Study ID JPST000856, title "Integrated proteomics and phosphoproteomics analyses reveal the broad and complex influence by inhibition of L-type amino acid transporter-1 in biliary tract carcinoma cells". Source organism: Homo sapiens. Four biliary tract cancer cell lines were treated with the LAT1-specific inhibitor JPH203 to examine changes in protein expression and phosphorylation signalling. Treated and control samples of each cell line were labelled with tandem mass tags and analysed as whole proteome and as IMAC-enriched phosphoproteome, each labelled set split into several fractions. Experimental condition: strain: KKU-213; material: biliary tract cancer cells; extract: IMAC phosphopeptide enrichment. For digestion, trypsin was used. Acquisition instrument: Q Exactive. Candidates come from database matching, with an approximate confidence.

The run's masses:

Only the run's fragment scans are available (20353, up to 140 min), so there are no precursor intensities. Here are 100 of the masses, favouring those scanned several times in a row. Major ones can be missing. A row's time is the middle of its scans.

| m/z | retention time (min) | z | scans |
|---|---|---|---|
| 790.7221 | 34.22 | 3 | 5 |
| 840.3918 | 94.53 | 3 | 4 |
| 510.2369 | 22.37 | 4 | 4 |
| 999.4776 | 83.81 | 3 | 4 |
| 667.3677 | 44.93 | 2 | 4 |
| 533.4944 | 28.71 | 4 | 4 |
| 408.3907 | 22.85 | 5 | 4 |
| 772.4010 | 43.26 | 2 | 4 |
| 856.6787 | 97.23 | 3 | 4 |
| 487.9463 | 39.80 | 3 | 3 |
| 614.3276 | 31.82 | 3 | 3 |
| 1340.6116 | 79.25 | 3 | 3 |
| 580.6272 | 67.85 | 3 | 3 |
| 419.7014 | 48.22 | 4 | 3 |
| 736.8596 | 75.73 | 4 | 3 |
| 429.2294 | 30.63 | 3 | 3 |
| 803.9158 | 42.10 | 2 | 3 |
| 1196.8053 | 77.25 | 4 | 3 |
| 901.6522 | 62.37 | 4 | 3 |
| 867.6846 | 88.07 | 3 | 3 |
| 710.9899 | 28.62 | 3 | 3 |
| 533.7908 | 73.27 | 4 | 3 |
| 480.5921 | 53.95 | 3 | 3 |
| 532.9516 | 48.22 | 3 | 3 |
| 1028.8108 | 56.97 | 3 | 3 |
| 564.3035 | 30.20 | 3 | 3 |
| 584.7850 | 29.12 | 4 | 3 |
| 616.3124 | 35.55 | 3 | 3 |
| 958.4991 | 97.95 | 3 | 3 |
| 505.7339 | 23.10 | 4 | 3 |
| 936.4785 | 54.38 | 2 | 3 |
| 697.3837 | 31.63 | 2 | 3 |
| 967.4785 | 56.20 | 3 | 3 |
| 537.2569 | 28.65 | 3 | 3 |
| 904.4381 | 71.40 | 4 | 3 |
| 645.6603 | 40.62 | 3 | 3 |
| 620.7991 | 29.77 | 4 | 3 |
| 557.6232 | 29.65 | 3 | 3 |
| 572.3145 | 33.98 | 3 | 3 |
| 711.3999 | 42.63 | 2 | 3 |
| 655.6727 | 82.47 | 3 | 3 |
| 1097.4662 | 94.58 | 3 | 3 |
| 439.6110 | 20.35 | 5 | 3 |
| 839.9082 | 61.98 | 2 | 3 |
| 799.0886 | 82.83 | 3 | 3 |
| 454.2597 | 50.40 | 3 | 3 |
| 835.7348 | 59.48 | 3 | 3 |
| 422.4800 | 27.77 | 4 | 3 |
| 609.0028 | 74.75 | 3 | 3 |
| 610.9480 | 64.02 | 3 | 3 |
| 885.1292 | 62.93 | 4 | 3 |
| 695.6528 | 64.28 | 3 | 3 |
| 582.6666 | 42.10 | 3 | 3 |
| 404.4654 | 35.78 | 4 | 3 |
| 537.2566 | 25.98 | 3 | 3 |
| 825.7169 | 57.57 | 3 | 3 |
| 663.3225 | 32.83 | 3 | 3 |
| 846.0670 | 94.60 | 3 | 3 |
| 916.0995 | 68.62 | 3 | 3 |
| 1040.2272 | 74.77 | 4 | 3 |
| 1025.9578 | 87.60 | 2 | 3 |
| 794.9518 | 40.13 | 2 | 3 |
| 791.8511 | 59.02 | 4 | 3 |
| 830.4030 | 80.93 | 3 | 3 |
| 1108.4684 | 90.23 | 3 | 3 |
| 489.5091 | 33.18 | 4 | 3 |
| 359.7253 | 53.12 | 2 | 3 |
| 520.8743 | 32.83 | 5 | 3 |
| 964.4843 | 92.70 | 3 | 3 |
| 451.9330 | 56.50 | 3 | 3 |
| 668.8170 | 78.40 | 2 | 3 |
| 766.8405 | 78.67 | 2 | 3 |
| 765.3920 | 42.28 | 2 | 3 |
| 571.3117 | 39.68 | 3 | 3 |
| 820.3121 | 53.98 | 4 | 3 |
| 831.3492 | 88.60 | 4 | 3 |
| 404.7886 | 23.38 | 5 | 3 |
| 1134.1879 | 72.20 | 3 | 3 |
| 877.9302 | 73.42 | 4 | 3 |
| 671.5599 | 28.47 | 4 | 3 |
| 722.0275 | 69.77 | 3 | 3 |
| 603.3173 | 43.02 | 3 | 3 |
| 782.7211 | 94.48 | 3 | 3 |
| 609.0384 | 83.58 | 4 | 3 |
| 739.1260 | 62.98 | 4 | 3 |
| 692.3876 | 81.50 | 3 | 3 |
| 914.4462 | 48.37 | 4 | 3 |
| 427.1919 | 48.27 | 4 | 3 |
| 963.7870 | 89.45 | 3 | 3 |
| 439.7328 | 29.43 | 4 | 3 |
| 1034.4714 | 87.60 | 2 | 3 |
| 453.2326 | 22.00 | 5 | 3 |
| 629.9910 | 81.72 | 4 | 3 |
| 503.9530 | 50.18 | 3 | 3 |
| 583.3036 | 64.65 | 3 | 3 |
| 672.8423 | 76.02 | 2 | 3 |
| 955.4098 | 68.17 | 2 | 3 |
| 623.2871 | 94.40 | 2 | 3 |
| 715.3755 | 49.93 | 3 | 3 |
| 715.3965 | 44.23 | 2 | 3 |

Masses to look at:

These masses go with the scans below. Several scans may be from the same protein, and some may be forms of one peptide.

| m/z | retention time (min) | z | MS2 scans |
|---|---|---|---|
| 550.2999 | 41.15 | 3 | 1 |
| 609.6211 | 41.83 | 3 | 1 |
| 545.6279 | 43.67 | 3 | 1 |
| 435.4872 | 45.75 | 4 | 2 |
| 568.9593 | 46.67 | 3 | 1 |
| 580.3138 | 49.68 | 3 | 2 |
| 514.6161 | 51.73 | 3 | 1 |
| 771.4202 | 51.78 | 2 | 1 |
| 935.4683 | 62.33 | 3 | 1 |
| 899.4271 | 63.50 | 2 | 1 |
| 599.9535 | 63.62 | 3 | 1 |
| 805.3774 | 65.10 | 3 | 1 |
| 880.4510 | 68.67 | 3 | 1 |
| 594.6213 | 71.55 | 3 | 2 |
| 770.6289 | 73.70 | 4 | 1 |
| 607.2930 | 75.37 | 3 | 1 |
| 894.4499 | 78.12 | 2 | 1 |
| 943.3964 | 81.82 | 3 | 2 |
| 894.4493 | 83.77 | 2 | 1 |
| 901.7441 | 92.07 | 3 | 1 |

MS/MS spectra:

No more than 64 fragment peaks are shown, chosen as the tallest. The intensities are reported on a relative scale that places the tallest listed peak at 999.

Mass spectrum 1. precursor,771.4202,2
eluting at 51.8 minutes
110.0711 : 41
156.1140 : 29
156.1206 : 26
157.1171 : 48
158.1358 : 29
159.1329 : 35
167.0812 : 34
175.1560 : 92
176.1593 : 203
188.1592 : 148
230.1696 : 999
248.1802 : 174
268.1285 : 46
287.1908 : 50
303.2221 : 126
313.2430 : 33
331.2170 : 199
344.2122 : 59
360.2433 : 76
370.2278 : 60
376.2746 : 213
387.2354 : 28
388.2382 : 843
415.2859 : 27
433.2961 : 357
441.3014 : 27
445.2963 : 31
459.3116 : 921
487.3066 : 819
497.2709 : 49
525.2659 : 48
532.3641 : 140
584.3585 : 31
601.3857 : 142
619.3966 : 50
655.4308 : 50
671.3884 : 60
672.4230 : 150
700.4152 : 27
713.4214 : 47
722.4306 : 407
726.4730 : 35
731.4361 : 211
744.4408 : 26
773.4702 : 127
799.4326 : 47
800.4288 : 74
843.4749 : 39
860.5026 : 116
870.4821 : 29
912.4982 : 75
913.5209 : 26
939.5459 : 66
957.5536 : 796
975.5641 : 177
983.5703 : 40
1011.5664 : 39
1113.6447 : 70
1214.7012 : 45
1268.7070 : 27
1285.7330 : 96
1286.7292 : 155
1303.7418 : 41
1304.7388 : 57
Proposed peptide: [TMT6plex]-TGVPSTAS[Phospho]VGK[TMT6plex] (confidence 0.98)
Assignments: 230.1696: tag ion, 303.2221: a1, 331.2170: b1, 360.2433: a2, 370.2278: b2-18, 376.2746: y1, 387.2354: y6-98^2, 388.2382: b2, 415.2859: y2-18, 433.2961: y2, 459.3116: a3, 487.3066: b3, 532.3641: y3, 584.3585: b4, 601.3857: y4-98, 671.3884: b5, 672.4230: y5-98, 722.4306: precursor-98^2, 773.4702: y6-98, 843.4749: b7, 860.5026: y7-98, 912.4982: b8-98, 957.5536: y8-98, 1011.5664: b9-98, 1113.6447: y10-98

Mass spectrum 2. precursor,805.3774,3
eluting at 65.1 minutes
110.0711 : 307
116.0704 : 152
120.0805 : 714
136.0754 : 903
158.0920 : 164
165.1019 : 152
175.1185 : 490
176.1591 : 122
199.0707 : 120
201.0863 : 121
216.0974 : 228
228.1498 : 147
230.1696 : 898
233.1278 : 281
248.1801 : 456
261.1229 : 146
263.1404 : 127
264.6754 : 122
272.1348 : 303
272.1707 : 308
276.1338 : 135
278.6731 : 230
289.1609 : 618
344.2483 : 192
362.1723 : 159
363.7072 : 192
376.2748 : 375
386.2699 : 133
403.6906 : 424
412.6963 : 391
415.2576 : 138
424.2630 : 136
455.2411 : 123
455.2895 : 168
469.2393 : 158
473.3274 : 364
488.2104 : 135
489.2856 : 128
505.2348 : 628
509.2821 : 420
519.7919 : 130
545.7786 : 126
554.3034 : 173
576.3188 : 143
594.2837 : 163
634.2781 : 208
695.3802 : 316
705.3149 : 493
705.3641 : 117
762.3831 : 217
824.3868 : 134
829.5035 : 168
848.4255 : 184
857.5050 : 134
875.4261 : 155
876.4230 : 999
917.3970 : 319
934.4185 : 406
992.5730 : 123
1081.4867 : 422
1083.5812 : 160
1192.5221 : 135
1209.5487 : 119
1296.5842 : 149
Proposed peptide: [TMT6plex]-RS[Phospho]TSTLYSQFQTAESENR (confidence 0.90); or [TMT6plex]-RST[Phospho]STLYSQFQTAESENR (confidence 0.05)
The peaks do not settle the modification site.
Assignments, assuming the first: 120.0805: imm. F, 136.0754: imm. Y, 158.0920: y1-17, 175.1185: y1, 201.0863: int AE, 216.0974: int SQ, 228.1498: b2-98^2, 230.1696: tag ion, 272.1348: y2-17, 276.1338: int QF, 278.6731: b3-98^2, 289.1609: y2, 362.1723: b4-18^2, 386.2699: b1, 412.6963: b5-18^2, 455.2895: b2-98, 469.2393: b6-18^2, 488.2104: y4-17, 505.2348: y4, 554.3034: b8-98^2, 594.2837: b8-18^2, 634.2781: y5, 705.3149: y6, 824.3868: b5-18, 857.5050: b6-98, 917.3970: y8-17, 934.4185: y8, 1081.4867: y9, 1192.5221: y10-17, 1209.5487: y10, 1296.5842: y11

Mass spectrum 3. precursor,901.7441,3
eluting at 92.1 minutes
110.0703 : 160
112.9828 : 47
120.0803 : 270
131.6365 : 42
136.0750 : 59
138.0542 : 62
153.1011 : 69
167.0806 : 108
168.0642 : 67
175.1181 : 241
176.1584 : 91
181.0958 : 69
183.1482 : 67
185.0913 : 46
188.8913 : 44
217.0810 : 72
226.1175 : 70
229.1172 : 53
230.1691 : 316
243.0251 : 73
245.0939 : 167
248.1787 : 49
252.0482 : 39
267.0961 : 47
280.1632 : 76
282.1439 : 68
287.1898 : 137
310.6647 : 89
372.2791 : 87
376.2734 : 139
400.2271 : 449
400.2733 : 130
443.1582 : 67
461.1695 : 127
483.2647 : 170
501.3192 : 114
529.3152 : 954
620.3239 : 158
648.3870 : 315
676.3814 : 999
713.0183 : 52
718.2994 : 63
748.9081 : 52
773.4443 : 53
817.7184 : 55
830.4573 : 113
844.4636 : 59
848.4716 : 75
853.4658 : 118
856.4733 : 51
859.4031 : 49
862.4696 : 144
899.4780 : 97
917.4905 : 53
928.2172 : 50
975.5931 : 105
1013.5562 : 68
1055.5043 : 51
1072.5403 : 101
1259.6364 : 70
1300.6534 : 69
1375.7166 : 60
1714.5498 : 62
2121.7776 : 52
Proposed peptide: [TMT6plex]-GLEFPM[Oxidation]T[Phospho]DLDMLSPIHT[Phospho]PQR (confidence 0.80); or [TMT6plex]-GLEFPM[Oxidation]TDLDMLS[Phospho]PIHT[Phospho]PQR (confidence 0.15)
The peaks do not settle the modification site.
Assignments, assuming the first: 110.0703: imm. H, 120.0803: imm. F, 167.0806: int SP-18, 175.1181: y1, 185.0913: int SP, 226.1175: int PQ, 229.1172: int DL, 230.1691: tag ion, 245.0939: int PM[Oxidation], 287.1898: b1, 310.6647: y5-98^2, 372.2791: a2, 400.2271: y3, 400.2733: b2, 483.2647: y4-98, 501.3192: a3, 529.3152: b3, 620.3239: y5-98, 648.3870: a4, 676.3814: b4, 718.2994: y5, 830.4573: y7-98, 856.4733: b6-64, 917.4905: y8-98

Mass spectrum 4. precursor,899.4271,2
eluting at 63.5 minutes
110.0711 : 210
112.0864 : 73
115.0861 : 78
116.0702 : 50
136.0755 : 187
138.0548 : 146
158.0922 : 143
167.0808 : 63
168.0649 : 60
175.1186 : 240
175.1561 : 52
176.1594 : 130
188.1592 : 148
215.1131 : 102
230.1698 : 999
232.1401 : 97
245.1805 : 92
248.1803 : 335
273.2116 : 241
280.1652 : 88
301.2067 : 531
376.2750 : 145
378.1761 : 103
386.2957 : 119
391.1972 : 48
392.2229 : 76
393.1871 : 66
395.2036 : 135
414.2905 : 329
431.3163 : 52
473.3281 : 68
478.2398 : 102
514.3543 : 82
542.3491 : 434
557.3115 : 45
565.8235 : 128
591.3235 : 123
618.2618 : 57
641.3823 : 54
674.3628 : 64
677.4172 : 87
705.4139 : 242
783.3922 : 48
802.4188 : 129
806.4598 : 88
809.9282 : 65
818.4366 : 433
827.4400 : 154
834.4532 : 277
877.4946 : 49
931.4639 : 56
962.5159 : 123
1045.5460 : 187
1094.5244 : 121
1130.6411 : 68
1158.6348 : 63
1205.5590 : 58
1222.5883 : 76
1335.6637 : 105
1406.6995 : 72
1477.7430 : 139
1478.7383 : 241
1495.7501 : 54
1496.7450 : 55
Proposed peptide: [TMT6plex]-ALQYEQT[Phospho]LM[Oxidation]YGR (confidence 0.99)
Assignments: 112.0864: imm. R-17, 136.0755: imm. Y, 158.0922: y1-17, 175.1186: y1, 215.1131: y2-17, 230.1698: tag ion, 232.1401: y2, 273.2116: a1, 301.2067: b1, 378.1761: y3-17, 386.2957: a2, 395.2036: y3, 414.2905: b2, 478.2398: y4-64, 514.3543: a3, 542.3491: b3, 591.3235: y5-64, 677.4172: a4, 705.4139: b4, 806.4598: a5, 834.4532: b5, 962.5159: b6, 1045.5460: b7-98, 1158.6348: b8-98

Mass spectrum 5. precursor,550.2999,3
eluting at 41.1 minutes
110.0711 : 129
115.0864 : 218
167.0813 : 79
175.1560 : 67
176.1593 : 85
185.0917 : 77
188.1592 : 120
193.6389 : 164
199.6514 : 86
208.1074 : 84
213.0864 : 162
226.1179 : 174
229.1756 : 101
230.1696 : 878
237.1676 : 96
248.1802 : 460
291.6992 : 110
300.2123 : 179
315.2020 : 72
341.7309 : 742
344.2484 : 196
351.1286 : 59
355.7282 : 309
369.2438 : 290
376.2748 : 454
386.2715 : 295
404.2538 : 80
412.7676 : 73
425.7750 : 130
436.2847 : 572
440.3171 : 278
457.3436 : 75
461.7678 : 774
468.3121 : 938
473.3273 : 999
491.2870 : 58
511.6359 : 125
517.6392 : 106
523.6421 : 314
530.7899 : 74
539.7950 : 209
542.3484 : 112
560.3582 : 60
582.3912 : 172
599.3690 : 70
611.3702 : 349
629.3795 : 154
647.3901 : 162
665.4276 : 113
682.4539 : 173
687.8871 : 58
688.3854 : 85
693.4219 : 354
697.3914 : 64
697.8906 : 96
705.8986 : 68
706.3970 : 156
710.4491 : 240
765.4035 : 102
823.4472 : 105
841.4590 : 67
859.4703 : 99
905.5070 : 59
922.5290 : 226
Proposed peptide: no confident match

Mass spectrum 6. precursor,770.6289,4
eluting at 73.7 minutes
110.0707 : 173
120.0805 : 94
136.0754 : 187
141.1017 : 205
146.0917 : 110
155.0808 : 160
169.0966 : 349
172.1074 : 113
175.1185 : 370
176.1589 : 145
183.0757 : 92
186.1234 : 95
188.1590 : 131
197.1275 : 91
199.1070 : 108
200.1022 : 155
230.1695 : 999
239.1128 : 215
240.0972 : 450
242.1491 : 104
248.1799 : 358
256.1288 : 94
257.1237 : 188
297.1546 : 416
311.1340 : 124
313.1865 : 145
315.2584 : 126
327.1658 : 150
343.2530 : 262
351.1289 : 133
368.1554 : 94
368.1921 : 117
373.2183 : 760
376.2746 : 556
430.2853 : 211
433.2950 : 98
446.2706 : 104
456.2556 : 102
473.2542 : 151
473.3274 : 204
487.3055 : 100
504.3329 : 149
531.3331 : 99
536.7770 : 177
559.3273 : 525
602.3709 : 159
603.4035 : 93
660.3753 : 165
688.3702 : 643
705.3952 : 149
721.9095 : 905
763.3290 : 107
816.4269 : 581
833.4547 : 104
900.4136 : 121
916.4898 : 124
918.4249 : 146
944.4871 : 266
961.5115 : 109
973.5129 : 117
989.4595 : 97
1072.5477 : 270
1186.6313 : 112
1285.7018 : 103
Proposed peptide: [TMT6plex]-ISEEQQQLQQALAPAQASSNSST[Phospho]PTR (confidence 0.80); or anything else (confidence 0.20)
Assignments: 175.1185: y1, 230.1695: tag ion, 297.1546: int PAQ, 313.1865: int QAL, 315.2584: a1, 343.2530: b1, 368.1921: int APAQ, 373.2183: y3, 430.2853: b2, 456.2556: y4-98, 531.3331: a3, 559.3273: b3, 660.3753: a4, 688.3702: b4, 816.4269: b5, 916.4898: a6, 918.4249: y9-98, 944.4871: b6, 989.4595: y10-98, 1072.5477: b7

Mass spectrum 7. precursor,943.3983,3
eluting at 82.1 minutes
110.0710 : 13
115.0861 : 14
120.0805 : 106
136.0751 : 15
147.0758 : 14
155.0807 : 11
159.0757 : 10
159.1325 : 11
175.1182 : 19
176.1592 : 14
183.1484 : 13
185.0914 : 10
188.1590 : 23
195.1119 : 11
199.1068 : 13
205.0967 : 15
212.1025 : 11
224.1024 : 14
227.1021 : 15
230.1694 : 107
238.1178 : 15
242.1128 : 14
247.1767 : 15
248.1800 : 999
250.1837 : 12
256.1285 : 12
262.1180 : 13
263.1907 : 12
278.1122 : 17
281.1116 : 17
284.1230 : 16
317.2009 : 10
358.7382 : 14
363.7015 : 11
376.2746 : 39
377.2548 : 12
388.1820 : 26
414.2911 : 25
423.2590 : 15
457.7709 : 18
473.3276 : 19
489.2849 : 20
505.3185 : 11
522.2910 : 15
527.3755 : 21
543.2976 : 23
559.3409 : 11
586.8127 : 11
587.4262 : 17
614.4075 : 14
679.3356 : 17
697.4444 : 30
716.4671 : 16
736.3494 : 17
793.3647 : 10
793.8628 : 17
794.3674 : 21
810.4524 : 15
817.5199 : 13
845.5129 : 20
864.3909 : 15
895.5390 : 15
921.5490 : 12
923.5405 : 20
Proposed peptide: not identified

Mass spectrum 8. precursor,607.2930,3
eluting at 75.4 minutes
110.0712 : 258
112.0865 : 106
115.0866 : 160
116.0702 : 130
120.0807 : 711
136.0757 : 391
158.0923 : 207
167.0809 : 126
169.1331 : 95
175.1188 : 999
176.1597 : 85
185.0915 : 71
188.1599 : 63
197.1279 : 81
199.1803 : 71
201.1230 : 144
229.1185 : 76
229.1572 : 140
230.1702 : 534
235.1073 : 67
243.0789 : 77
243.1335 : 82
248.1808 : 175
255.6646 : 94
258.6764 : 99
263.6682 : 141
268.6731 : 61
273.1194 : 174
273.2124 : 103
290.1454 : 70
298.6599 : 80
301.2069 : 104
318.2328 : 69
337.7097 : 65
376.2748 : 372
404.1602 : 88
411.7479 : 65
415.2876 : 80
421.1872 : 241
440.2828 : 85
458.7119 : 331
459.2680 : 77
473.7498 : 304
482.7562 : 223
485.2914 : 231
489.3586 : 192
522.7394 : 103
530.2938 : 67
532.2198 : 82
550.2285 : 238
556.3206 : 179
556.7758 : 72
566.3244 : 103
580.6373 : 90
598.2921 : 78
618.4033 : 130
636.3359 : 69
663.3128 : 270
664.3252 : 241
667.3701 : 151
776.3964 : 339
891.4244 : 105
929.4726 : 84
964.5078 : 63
Proposed peptide: [TMT6plex]-ARS[Phospho]GTFDLLEMDR (confidence 0.90); or [TMT6plex]-ARSGT[Phospho]FDLLEMDR (confidence 0.10)
The peaks do not settle the modification site.
Assignments, assuming the first: 112.0865: imm. R-17, 120.0807: imm. F, 158.0923: y1-17, 175.1188: y1, 201.1230: int DL-28, 229.1185: int DL, 229.1572: b2^2, 230.1702: tag ion, 243.1335: int LE, 263.6682: b3-98^2, 273.1194: y2-17, 273.2124: a1, 290.1454: y2, 301.2069: b1, 404.1602: y3-17, 421.1872: y3, 440.2828: b2-17, 473.7498: b7-98^2, 522.7394: b7^2, 530.2938: b8-98^2, 532.2198: y4-18, 550.2285: y4, 663.3128: y5, 776.3964: y6, 891.4244: y7

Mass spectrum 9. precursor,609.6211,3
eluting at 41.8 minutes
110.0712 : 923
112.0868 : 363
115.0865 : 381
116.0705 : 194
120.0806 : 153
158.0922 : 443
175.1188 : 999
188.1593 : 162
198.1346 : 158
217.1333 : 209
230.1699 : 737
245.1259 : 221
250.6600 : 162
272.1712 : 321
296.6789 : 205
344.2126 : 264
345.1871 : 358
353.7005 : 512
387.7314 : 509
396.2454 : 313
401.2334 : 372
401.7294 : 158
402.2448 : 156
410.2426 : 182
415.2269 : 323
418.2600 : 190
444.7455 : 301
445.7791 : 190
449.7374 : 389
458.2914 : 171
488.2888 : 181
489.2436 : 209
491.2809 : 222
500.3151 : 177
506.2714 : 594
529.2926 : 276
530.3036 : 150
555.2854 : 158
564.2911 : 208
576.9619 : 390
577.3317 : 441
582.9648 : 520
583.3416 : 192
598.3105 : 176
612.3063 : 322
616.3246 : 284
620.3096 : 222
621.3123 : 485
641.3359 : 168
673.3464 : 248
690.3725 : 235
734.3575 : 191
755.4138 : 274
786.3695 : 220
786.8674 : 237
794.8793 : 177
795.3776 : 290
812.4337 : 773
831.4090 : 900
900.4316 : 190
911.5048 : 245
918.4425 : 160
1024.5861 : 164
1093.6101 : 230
Proposed peptide: [TMT6plex]-GNQSGRS[Phospho]PNNPFSR (confidence 0.99)
Assignments: 112.0868: imm. R-17, 120.0806: imm. F, 158.0922: y1-17, 175.1188: y1, 230.1699: tag ion, 245.1259: y2-17, 401.2334: b2, 415.2269: b6^2, 449.7374: b7-98^2, 489.2436: y4-17, 506.2714: y4, 529.2926: b3, 555.2854: b9-98^2, 576.9619: precursor-98^3, 598.3105: b4-18, 612.3063: b10-98^2, 616.3246: b4, 620.3096: y5, 673.3464: b5, 734.3575: y6, 831.4090: y7, 900.4316: y8-98

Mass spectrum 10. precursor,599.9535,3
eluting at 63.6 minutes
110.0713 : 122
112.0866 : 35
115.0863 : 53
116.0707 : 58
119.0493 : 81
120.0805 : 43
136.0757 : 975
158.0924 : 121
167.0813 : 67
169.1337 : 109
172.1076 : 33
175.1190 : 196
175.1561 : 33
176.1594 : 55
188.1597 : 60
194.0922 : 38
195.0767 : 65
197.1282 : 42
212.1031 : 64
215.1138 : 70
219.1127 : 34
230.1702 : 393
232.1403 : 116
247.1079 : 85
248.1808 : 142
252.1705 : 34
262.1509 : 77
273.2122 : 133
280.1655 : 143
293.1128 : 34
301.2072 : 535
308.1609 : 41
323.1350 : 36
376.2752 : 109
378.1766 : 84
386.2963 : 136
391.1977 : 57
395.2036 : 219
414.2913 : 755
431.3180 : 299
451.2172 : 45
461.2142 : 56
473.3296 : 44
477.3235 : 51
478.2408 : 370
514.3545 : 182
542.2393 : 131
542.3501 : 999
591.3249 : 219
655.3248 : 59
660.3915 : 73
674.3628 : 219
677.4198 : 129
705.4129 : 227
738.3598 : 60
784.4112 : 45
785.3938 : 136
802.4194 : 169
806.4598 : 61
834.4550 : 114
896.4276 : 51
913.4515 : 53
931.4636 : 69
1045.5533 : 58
The same neutral mass as scan 4, at another charge and at about the same time. Shared peaks include scan 4's b1, b2, b3, b4, b5, y1, y2 and y3.
Proposed peptide: [TMT6plex]-ALQYEQT[Phospho]LM[Oxidation]YGR (confidence 0.99)
Assignments: 112.0866: imm. R-17, 136.0757: imm. Y, 158.0924: y1-17, 175.1190: y1, 215.1138: y2-17, 230.1702: tag ion, 232.1403: y2, 273.2122: a1, 293.1128: int YE, 301.2072: b1, 378.1766: y3-17, 386.2963: a2, 395.2036: y3, 414.2913: b2, 478.2408: y4-64, 514.3545: a3, 542.2393: y4, 542.3501: b3, 591.3249: y5-64, 655.3248: y5, 677.4198: a4, 705.4129: b4, 738.3598: y6-98, 806.4598: a5, 834.4550: b5, 1045.5533: b7-98

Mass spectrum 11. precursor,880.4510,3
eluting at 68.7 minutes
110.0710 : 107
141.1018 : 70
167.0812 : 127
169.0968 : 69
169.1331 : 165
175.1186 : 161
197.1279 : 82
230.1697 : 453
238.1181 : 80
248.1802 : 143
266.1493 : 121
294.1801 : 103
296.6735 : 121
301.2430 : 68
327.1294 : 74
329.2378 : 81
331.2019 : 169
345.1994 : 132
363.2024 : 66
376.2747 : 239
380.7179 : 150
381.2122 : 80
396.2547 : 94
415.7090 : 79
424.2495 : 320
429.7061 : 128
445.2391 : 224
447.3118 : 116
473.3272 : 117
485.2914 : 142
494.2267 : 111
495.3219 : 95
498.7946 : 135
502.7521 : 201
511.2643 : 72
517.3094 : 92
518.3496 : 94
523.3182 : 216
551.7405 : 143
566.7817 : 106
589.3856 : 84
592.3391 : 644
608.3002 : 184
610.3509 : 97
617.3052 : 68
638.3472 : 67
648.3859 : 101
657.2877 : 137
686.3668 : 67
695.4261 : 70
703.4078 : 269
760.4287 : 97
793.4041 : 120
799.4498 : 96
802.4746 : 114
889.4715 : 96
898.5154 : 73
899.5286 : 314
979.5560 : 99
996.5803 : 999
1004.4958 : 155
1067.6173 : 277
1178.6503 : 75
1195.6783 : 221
Proposed peptide: [TMT6plex]-GHVS[Phospho]PAEDQTIQAPPVSVSALAR (confidence 0.99)
Assignments: 110.0710: imm. H, 141.1018: int PA-28, 169.0968: int PA, 169.1331: int PV-28, 175.1186: y1, 197.1279: int PV, 230.1697: tag ion, 266.1493: int APP, 294.1801: int PPV, 296.6735: b4-98^2, 345.1994: b5-98^2, 380.7179: b6-98^2, 381.2122: int PPVS, 396.2547: a2, 424.2495: b2, 429.7061: b6^2, 445.2391: b7-98^2, 494.2267: b7^2, 495.3219: a3, 498.7946: y10^2, 502.7521: b8-98^2, 517.3094: y5, 523.3182: b3, 551.7405: b8^2, 566.7817: b9-98^2, 592.3391: b4-98, 617.3052: b10-98^2, 657.2877: b10-18^2, 703.4078: y7, 760.4287: b6-98, 802.4746: y8, 889.4715: b7-98, 899.5286: y9, 979.5560: y10-17, 996.5803: y10, 1004.4958: b8-98, 1067.6173: y11, 1178.6503: y12-17, 1195.6783: y12

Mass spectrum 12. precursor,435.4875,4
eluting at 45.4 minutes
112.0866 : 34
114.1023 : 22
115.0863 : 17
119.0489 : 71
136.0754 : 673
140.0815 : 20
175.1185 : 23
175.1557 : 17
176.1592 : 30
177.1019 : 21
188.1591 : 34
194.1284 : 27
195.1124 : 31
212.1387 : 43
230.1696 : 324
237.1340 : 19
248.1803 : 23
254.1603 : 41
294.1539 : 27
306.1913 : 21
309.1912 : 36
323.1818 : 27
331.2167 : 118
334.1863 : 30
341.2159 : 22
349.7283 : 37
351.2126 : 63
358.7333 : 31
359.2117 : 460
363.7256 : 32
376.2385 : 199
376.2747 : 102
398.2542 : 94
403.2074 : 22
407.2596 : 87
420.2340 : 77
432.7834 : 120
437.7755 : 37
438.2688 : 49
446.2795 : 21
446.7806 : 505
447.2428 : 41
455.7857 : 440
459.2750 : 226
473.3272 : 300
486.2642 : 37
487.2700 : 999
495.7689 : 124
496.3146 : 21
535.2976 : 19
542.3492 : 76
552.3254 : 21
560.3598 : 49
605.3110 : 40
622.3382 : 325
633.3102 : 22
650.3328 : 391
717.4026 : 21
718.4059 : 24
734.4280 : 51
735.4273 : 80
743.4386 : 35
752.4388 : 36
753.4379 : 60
Proposed peptide: [TMT6plex]-EQYVPPRS[Phospho]PK[TMT6plex] (confidence 0.99)
Assignments: 112.0866: imm. R-17, 136.0754: imm. Y, 195.1124: int PP, 230.1696: tag ion, 254.1603: int PR, 331.2167: a1, 349.7283: y4-98^2, 351.2126: int PPR, 359.2117: b1, 376.2747: y1, 398.2542: y5-98^2, 446.7806: y6-98^2, 447.2428: y5^2, 459.2750: a2, 473.3272: y2, 487.2700: b2, 495.7689: y6^2, 496.3146: y7-98^2, 542.3492: y3-98, 622.3382: a3, 633.3102: b3-17, 650.3328: b3

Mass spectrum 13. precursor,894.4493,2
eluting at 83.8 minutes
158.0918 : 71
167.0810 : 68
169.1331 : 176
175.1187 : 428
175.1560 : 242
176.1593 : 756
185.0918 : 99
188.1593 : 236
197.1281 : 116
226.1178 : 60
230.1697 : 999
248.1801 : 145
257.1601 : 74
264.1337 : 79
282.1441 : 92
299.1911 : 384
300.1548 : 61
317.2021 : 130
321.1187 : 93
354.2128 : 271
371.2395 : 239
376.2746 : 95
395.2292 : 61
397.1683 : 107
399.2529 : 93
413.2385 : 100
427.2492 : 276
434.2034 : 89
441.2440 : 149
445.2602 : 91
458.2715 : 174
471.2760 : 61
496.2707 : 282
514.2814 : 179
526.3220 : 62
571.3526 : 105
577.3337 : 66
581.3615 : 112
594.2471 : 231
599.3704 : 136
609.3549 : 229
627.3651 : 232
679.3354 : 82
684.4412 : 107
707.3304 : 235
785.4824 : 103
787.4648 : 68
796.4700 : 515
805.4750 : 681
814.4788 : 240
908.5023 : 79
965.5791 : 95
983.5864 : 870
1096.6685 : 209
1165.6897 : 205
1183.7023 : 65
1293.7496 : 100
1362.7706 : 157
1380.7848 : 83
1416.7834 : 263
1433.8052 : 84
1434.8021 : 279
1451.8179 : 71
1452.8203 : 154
Proposed peptide: [TMT6plex]-S[Phospho]QS[Phospho]LPTTLLSPVR (confidence 0.95)
Assignments: 158.0918: y1-17, 175.1187: y1, 230.1697: tag ion, 257.1601: y2-17, 282.1441: int PTT-18, 300.1548: int PTT, 354.2128: y3-17, 371.2395: y3, 397.1683: b1, 413.2385: int LPTT, 427.2492: b2-98, 441.2440: y4-17, 458.2715: y4, 526.3220: int PTTLL, 571.3526: y5, 594.2471: b3-98, 684.4412: y6, 707.3304: b4-98, 785.4824: y7, 965.5791: y9-18, 983.5864: y9, 1096.6685: y10, 1165.6897: y11-98, 1293.7496: y12-98

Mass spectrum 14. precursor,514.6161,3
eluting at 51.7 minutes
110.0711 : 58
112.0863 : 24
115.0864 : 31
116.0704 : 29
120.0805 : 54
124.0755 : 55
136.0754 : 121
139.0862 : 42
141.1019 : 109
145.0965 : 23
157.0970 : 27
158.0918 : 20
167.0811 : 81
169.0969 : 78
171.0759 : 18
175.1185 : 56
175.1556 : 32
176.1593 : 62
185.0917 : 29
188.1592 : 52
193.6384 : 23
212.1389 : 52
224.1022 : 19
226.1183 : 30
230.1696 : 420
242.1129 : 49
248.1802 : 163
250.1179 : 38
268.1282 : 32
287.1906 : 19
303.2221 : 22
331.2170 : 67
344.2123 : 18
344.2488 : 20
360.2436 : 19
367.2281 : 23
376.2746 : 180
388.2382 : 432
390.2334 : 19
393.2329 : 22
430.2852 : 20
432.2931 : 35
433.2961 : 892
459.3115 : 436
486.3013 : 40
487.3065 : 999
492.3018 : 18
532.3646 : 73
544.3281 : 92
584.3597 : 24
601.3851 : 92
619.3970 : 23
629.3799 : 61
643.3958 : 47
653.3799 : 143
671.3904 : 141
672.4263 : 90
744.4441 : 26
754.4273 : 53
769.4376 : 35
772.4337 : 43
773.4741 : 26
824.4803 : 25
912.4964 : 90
Same neutral mass as scan 1, at another charge and at about the same time. The peaks in common include that scan's b1, b2, b3, b4, b5, y1, y2 and y3.
Proposed peptide: [TMT6plex]-TGVPSTAS[Phospho]VGK[TMT6plex] (confidence 0.95)
Assignments: 157.0970: int GV, 167.0811: int PS-18, 185.0917: int PS, 230.1696: tag ion, 303.2221: a1, 331.2170: b1, 360.2436: a2, 376.2746: y1, 388.2382: b2, 433.2961: y2, 459.3115: a3, 487.3065: b3, 532.3646: y3, 584.3597: b4, 601.3851: y4-98, 643.3958: a5, 653.3799: b5-18, 671.3904: b5, 672.4263: y5-98, 744.4441: a6, 754.4273: b6-18, 772.4337: b6, 773.4741: y6-98, 912.4964: b8-98

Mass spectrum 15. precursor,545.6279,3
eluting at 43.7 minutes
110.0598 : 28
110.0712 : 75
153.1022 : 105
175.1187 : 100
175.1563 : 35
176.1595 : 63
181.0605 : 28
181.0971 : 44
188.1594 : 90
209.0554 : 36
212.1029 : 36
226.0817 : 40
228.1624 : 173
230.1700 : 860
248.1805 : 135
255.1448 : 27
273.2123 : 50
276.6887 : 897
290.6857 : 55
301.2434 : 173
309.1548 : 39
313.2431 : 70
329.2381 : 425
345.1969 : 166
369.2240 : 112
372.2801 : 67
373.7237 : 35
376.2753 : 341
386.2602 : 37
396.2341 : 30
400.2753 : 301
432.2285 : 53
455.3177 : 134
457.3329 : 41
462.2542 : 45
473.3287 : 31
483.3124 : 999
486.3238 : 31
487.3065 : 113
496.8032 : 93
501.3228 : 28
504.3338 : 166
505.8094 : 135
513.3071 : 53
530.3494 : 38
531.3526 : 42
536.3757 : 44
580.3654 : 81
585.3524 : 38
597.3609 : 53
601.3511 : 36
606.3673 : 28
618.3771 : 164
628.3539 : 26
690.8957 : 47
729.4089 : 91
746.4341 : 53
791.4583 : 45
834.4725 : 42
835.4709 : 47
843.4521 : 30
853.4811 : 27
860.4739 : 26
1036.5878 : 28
Proposed peptide: [TMT6plex]-VAT[Phospho]PPNQNQK[TMT6plex] (confidence 0.99)
Assignments: 212.1029: int PN, 230.1700: tag ion, 301.2434: a1, 309.1548: int PPN, 329.2381: b1, 372.2801: a2, 373.7237: y4^2, 376.2753: y1, 400.2753: b2, 483.3124: b3-98, 486.3238: y2-18, 487.3065: y2-17, 504.3338: y2, 580.3654: b4-98, 601.3511: y3-17, 618.3771: y3, 729.4089: y4-17, 746.4341: y4, 791.4583: b6-98, 843.4521: y5-17, 860.4739: y5

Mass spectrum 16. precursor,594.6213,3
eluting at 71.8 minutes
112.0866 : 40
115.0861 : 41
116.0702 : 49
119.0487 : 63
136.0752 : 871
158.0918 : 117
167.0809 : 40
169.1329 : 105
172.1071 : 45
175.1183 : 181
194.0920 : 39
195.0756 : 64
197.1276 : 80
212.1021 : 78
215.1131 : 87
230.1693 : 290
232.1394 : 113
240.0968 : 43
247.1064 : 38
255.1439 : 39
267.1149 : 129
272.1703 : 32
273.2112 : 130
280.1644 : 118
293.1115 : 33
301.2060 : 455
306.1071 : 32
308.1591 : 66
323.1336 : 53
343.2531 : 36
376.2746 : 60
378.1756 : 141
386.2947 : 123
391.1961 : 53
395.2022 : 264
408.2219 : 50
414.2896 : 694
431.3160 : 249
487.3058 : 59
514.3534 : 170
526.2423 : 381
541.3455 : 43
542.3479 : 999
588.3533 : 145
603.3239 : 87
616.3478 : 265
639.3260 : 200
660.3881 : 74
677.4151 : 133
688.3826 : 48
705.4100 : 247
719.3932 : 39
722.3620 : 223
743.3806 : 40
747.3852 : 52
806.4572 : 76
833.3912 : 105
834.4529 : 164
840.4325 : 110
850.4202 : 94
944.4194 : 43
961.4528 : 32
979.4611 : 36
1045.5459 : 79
Relative to scan 10, this peptide measures about 16.00 Da lighter. Recurring here: scan 10's b1, b2, b3, b4, b5, y1, y2 and y3. Shifted by that mass: scan 10's y4 to 526.2423, y5 to 639.3260.
Proposed peptide: [TMT6plex]-ALQYEQT[Phospho]LMYGR (confidence 0.99)
Assignments: 112.0866: imm. R-17, 136.0752: imm. Y, 158.0918: y1-17, 175.1183: y1, 215.1131: y2-17, 230.1693: tag ion, 232.1394: y2, 273.2112: a1, 293.1115: int YE, 301.2060: b1, 378.1756: y3-17, 386.2947: a2, 395.2022: y3, 414.2896: b2, 514.3534: a3, 526.2423: y4, 542.3479: b3, 639.3260: y5, 677.4151: a4, 688.3826: b4-17, 705.4100: b4, 722.3620: y6-98, 806.4572: a5, 834.4529: b5, 850.4202: y7-98, 979.4611: y8-98, 1045.5459: b7-98

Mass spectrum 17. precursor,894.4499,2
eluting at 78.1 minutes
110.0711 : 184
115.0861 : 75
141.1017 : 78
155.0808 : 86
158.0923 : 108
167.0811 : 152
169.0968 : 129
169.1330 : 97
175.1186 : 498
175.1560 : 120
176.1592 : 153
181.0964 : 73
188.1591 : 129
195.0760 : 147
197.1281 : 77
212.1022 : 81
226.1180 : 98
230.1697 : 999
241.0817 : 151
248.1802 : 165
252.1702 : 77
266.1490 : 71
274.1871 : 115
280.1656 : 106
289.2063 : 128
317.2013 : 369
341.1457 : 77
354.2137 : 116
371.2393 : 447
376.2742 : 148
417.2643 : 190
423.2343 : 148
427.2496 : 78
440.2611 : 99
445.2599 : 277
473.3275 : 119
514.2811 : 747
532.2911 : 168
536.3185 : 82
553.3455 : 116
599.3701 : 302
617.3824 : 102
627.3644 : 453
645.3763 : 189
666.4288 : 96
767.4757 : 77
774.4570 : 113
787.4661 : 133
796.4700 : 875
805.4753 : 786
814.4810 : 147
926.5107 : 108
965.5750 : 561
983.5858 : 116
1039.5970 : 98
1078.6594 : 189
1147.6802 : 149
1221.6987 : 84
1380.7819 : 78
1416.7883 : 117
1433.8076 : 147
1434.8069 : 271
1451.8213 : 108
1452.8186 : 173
Proposed peptide: [TMT6plex]-SQS[Phospho]LPTTLLS[Phospho]PVR (confidence 0.80); or [TMT6plex]-SQSLPT[Phospho]TLLS[Phospho]PVR (confidence 0.15)
The peaks do not settle the modification site.
Assignments, assuming the first: 158.0923: y1-17, 175.1186: y1, 230.1697: tag ion, 274.1871: y2, 289.2063: a1, 317.2013: b1, 354.2137: y3-17, 371.2393: y3, 417.2643: a2, 427.2496: b2-18, 440.2611: y4-98, 445.2599: b2, 514.2811: b3-98, 553.3455: y5-98, 627.3644: b4-98, 666.4288: y6-98, 767.4757: y7-98, 926.5107: b7-98, 965.5750: y9-98, 1039.5970: b8-98, 1078.6594: y10-98

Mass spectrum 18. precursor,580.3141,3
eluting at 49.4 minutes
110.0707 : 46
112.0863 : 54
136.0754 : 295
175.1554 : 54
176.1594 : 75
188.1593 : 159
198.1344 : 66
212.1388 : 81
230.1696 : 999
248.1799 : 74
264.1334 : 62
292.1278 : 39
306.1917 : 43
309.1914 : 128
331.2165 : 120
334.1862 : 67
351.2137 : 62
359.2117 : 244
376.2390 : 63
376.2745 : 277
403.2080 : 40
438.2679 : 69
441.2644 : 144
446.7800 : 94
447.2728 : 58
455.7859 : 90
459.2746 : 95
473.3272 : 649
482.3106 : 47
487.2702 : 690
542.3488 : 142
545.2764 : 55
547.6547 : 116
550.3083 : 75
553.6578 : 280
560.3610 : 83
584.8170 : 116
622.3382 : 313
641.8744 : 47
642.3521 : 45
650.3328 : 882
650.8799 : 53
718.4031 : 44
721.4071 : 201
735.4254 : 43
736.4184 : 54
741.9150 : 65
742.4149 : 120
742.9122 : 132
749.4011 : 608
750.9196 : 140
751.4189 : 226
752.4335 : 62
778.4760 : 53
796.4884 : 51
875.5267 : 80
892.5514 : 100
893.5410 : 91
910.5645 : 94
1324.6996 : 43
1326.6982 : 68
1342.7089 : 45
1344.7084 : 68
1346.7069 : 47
The same neutral mass as scan 12, in a different charge state, but 4 min later. Shared peaks include scan 12's b1, b2, b3, y1 and y2.
Proposed peptide: [TMT6plex]-EQYVPPRS[Phospho]PK[TMT6plex] (confidence 0.99)
Assignments: 112.0863: imm. R-17, 136.0754: imm. Y, 230.1696: tag ion, 264.1334: int QY-28, 292.1278: int QY, 331.2165: a1, 351.2137: int PPR, 359.2117: b1, 376.2745: y1, 446.7800: y6-98^2, 459.2746: a2, 473.3272: y2, 487.2702: b2, 542.3488: y3-98, 547.6547: precursor-98^3, 550.3083: b7^2, 584.8170: b8-98^2, 622.3382: a3, 641.8744: y9-98^2, 650.3328: b3, 721.4071: a4, 749.4011: b4, 892.5514: y6-98

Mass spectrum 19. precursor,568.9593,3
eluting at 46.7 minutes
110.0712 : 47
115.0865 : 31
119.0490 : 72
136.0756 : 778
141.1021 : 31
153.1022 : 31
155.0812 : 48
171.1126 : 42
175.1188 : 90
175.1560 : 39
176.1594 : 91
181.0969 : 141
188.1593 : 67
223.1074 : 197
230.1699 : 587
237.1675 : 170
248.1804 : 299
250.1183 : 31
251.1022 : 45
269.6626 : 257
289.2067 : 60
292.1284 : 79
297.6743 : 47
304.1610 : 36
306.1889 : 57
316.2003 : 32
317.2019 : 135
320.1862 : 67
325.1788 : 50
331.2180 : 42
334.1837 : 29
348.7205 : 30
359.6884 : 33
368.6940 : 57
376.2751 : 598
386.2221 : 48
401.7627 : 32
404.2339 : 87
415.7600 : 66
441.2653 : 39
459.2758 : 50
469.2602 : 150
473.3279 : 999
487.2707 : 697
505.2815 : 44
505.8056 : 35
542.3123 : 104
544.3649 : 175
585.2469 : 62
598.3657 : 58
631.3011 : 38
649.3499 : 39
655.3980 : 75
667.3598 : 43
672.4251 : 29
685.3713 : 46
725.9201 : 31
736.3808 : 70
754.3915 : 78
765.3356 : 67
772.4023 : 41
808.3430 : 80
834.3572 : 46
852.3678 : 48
Proposed peptide: [TMT6plex]-SST[Phospho]PTSYQAPK[TMT6plex] (confidence 0.85); or [TMT6plex]-SSTPT[Phospho]SYQAPK[TMT6plex] (confidence 0.05)
The peaks do not settle the modification site.
Assignments, assuming the first: 136.0756: imm. Y, 223.1074: int SY-28, 230.1699: tag ion, 237.1675: y2^2, 251.1022: int SY, 289.2067: a1, 292.1284: int YQ, 317.2019: b1, 376.2751: y1, 386.2221: b2-18, 404.2339: b2, 473.3279: y2, 487.2707: b3-98, 544.3649: y3, 585.2469: b3, 655.3980: y4-17, 672.4251: y4, 685.3713: b5-98, 765.3356: b5-18, 772.4023: b6-98, 852.3678: b6-18

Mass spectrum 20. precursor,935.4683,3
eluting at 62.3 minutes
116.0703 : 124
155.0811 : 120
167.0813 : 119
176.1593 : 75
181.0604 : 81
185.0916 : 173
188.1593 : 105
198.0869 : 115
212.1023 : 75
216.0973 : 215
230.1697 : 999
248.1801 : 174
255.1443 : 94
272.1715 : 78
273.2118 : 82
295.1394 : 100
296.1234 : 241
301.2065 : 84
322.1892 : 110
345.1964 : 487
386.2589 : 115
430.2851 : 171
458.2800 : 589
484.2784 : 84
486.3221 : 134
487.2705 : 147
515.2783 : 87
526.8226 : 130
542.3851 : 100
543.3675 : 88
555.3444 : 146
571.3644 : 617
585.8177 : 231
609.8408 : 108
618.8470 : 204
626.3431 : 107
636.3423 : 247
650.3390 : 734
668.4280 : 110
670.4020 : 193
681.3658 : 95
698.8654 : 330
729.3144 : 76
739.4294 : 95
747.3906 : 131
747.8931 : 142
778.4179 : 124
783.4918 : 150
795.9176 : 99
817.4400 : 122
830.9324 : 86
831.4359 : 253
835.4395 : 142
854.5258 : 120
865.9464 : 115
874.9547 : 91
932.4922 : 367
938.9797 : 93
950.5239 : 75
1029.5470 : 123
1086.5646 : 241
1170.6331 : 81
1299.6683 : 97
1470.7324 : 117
Proposed peptide: [TMT6plex]-AADRLPNLSS[Phospho]PSAEGPPGPPSGPAPR (confidence 0.75); or [TMT6plex]-AADRLPNLS[Phospho]SPSAEGPPGPPSGPAPR (confidence 0.15)
The peaks do not settle the modification site.
Assignments, assuming the first: 230.1697: tag ion, 255.1443: y2-17, 272.1715: y2, 273.2118: a1, 301.2065: b1, 322.1892: b4^2, 484.2784: b7^2, 487.2705: b3, 515.2783: y11^2, 618.8470: b10-98^2, 626.3431: b4-17, 681.3658: y7, 739.4294: b5-17, 778.4179: y8, 835.4395: y9, 932.4922: y10, 950.5239: b7-17, 1029.5470: y11, 1086.5646: y12, 1470.7324: y16

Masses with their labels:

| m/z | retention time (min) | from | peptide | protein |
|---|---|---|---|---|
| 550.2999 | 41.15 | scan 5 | unknown | - |
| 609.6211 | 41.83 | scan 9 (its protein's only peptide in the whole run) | [TMT6plex]-GNQSGRS[Phospho]PNNPFSR | TTF2 (rests on one peptide) |
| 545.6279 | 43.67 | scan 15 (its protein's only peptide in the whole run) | [TMT6plex]-VAT[Phospho]PPNQNQK[TMT6plex] | TMEM214 (rests on one peptide) |
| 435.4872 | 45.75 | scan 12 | [TMT6plex]-EQYVPPRS[Phospho]PK[TMT6plex] | LARP4 |
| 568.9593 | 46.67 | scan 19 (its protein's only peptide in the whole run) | [TMT6plex]-SST[Phospho]PTSYQAPK[TMT6plex] (site uncertain) | ABLIM3 (rests on one peptide) |
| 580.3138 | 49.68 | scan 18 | [TMT6plex]-EQYVPPRS[Phospho]PK[TMT6plex] | LARP4 |
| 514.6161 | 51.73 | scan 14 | [TMT6plex]-TGVPSTAS[Phospho]VGK[TMT6plex] | ITPRID2 |
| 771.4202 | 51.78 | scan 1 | [TMT6plex]-TGVPSTAS[Phospho]VGK[TMT6plex] | ITPRID2 |
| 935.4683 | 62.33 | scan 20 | [TMT6plex]-AADRLPNLSS[Phospho]PSAEGPPGPPSGPAPR (site uncertain) | TOM1 |
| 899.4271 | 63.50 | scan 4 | [TMT6plex]-ALQYEQT[Phospho]LM[Oxidation]YGR | CLCN2 |
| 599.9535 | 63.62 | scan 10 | [TMT6plex]-ALQYEQT[Phospho]LM[Oxidation]YGR | CLCN2 |
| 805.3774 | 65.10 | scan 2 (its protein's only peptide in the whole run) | [TMT6plex]-RS[Phospho]TSTLYSQFQTAESENR (site uncertain) | SBF1 (rests on one peptide) |
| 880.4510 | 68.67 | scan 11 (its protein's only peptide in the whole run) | [TMT6plex]-GHVS[Phospho]PAEDQTIQAPPVSVSALAR | RUBCN (rests on one peptide) |
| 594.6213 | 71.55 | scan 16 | [TMT6plex]-ALQYEQT[Phospho]LMYGR | CLCN2 |
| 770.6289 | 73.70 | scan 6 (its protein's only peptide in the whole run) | [TMT6plex]-ISEEQQQLQQALAPAQASSNSST[Phospho]PTR (uncertain) | GOLGA4, if the peptide is right (rests on one peptide) |
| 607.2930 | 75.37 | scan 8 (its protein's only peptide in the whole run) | [TMT6plex]-ARS[Phospho]GTFDLLEMDR (site uncertain) | PANK4 (rests on one peptide) |
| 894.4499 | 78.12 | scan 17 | [TMT6plex]-SQS[Phospho]LPTTLLS[Phospho]PVR (site uncertain) | ITPRID2 |
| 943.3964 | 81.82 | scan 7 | unknown | - |
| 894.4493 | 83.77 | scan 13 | [TMT6plex]-S[Phospho]QS[Phospho]LPTTLLSPVR | ITPRID2 |
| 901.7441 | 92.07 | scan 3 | [TMT6plex]-GLEFPM[Oxidation]T[Phospho]DLDMLSPIHT[Phospho]PQR (site uncertain) | TOM1 |

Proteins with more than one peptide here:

- Scans 1, 13, 14 and 17: 2 peptides of Protein ITPRID2 (ITPRID2, P28290). These scans cover residues 737-749 and 1127-1137 of its 1259 residues.
- Scans 3 and 20: 2 peptides of Target of Myb1 membrane trafficking protein (TOM1, O60784). These scans cover residues 148-167 and 453-478 of its 492 residues.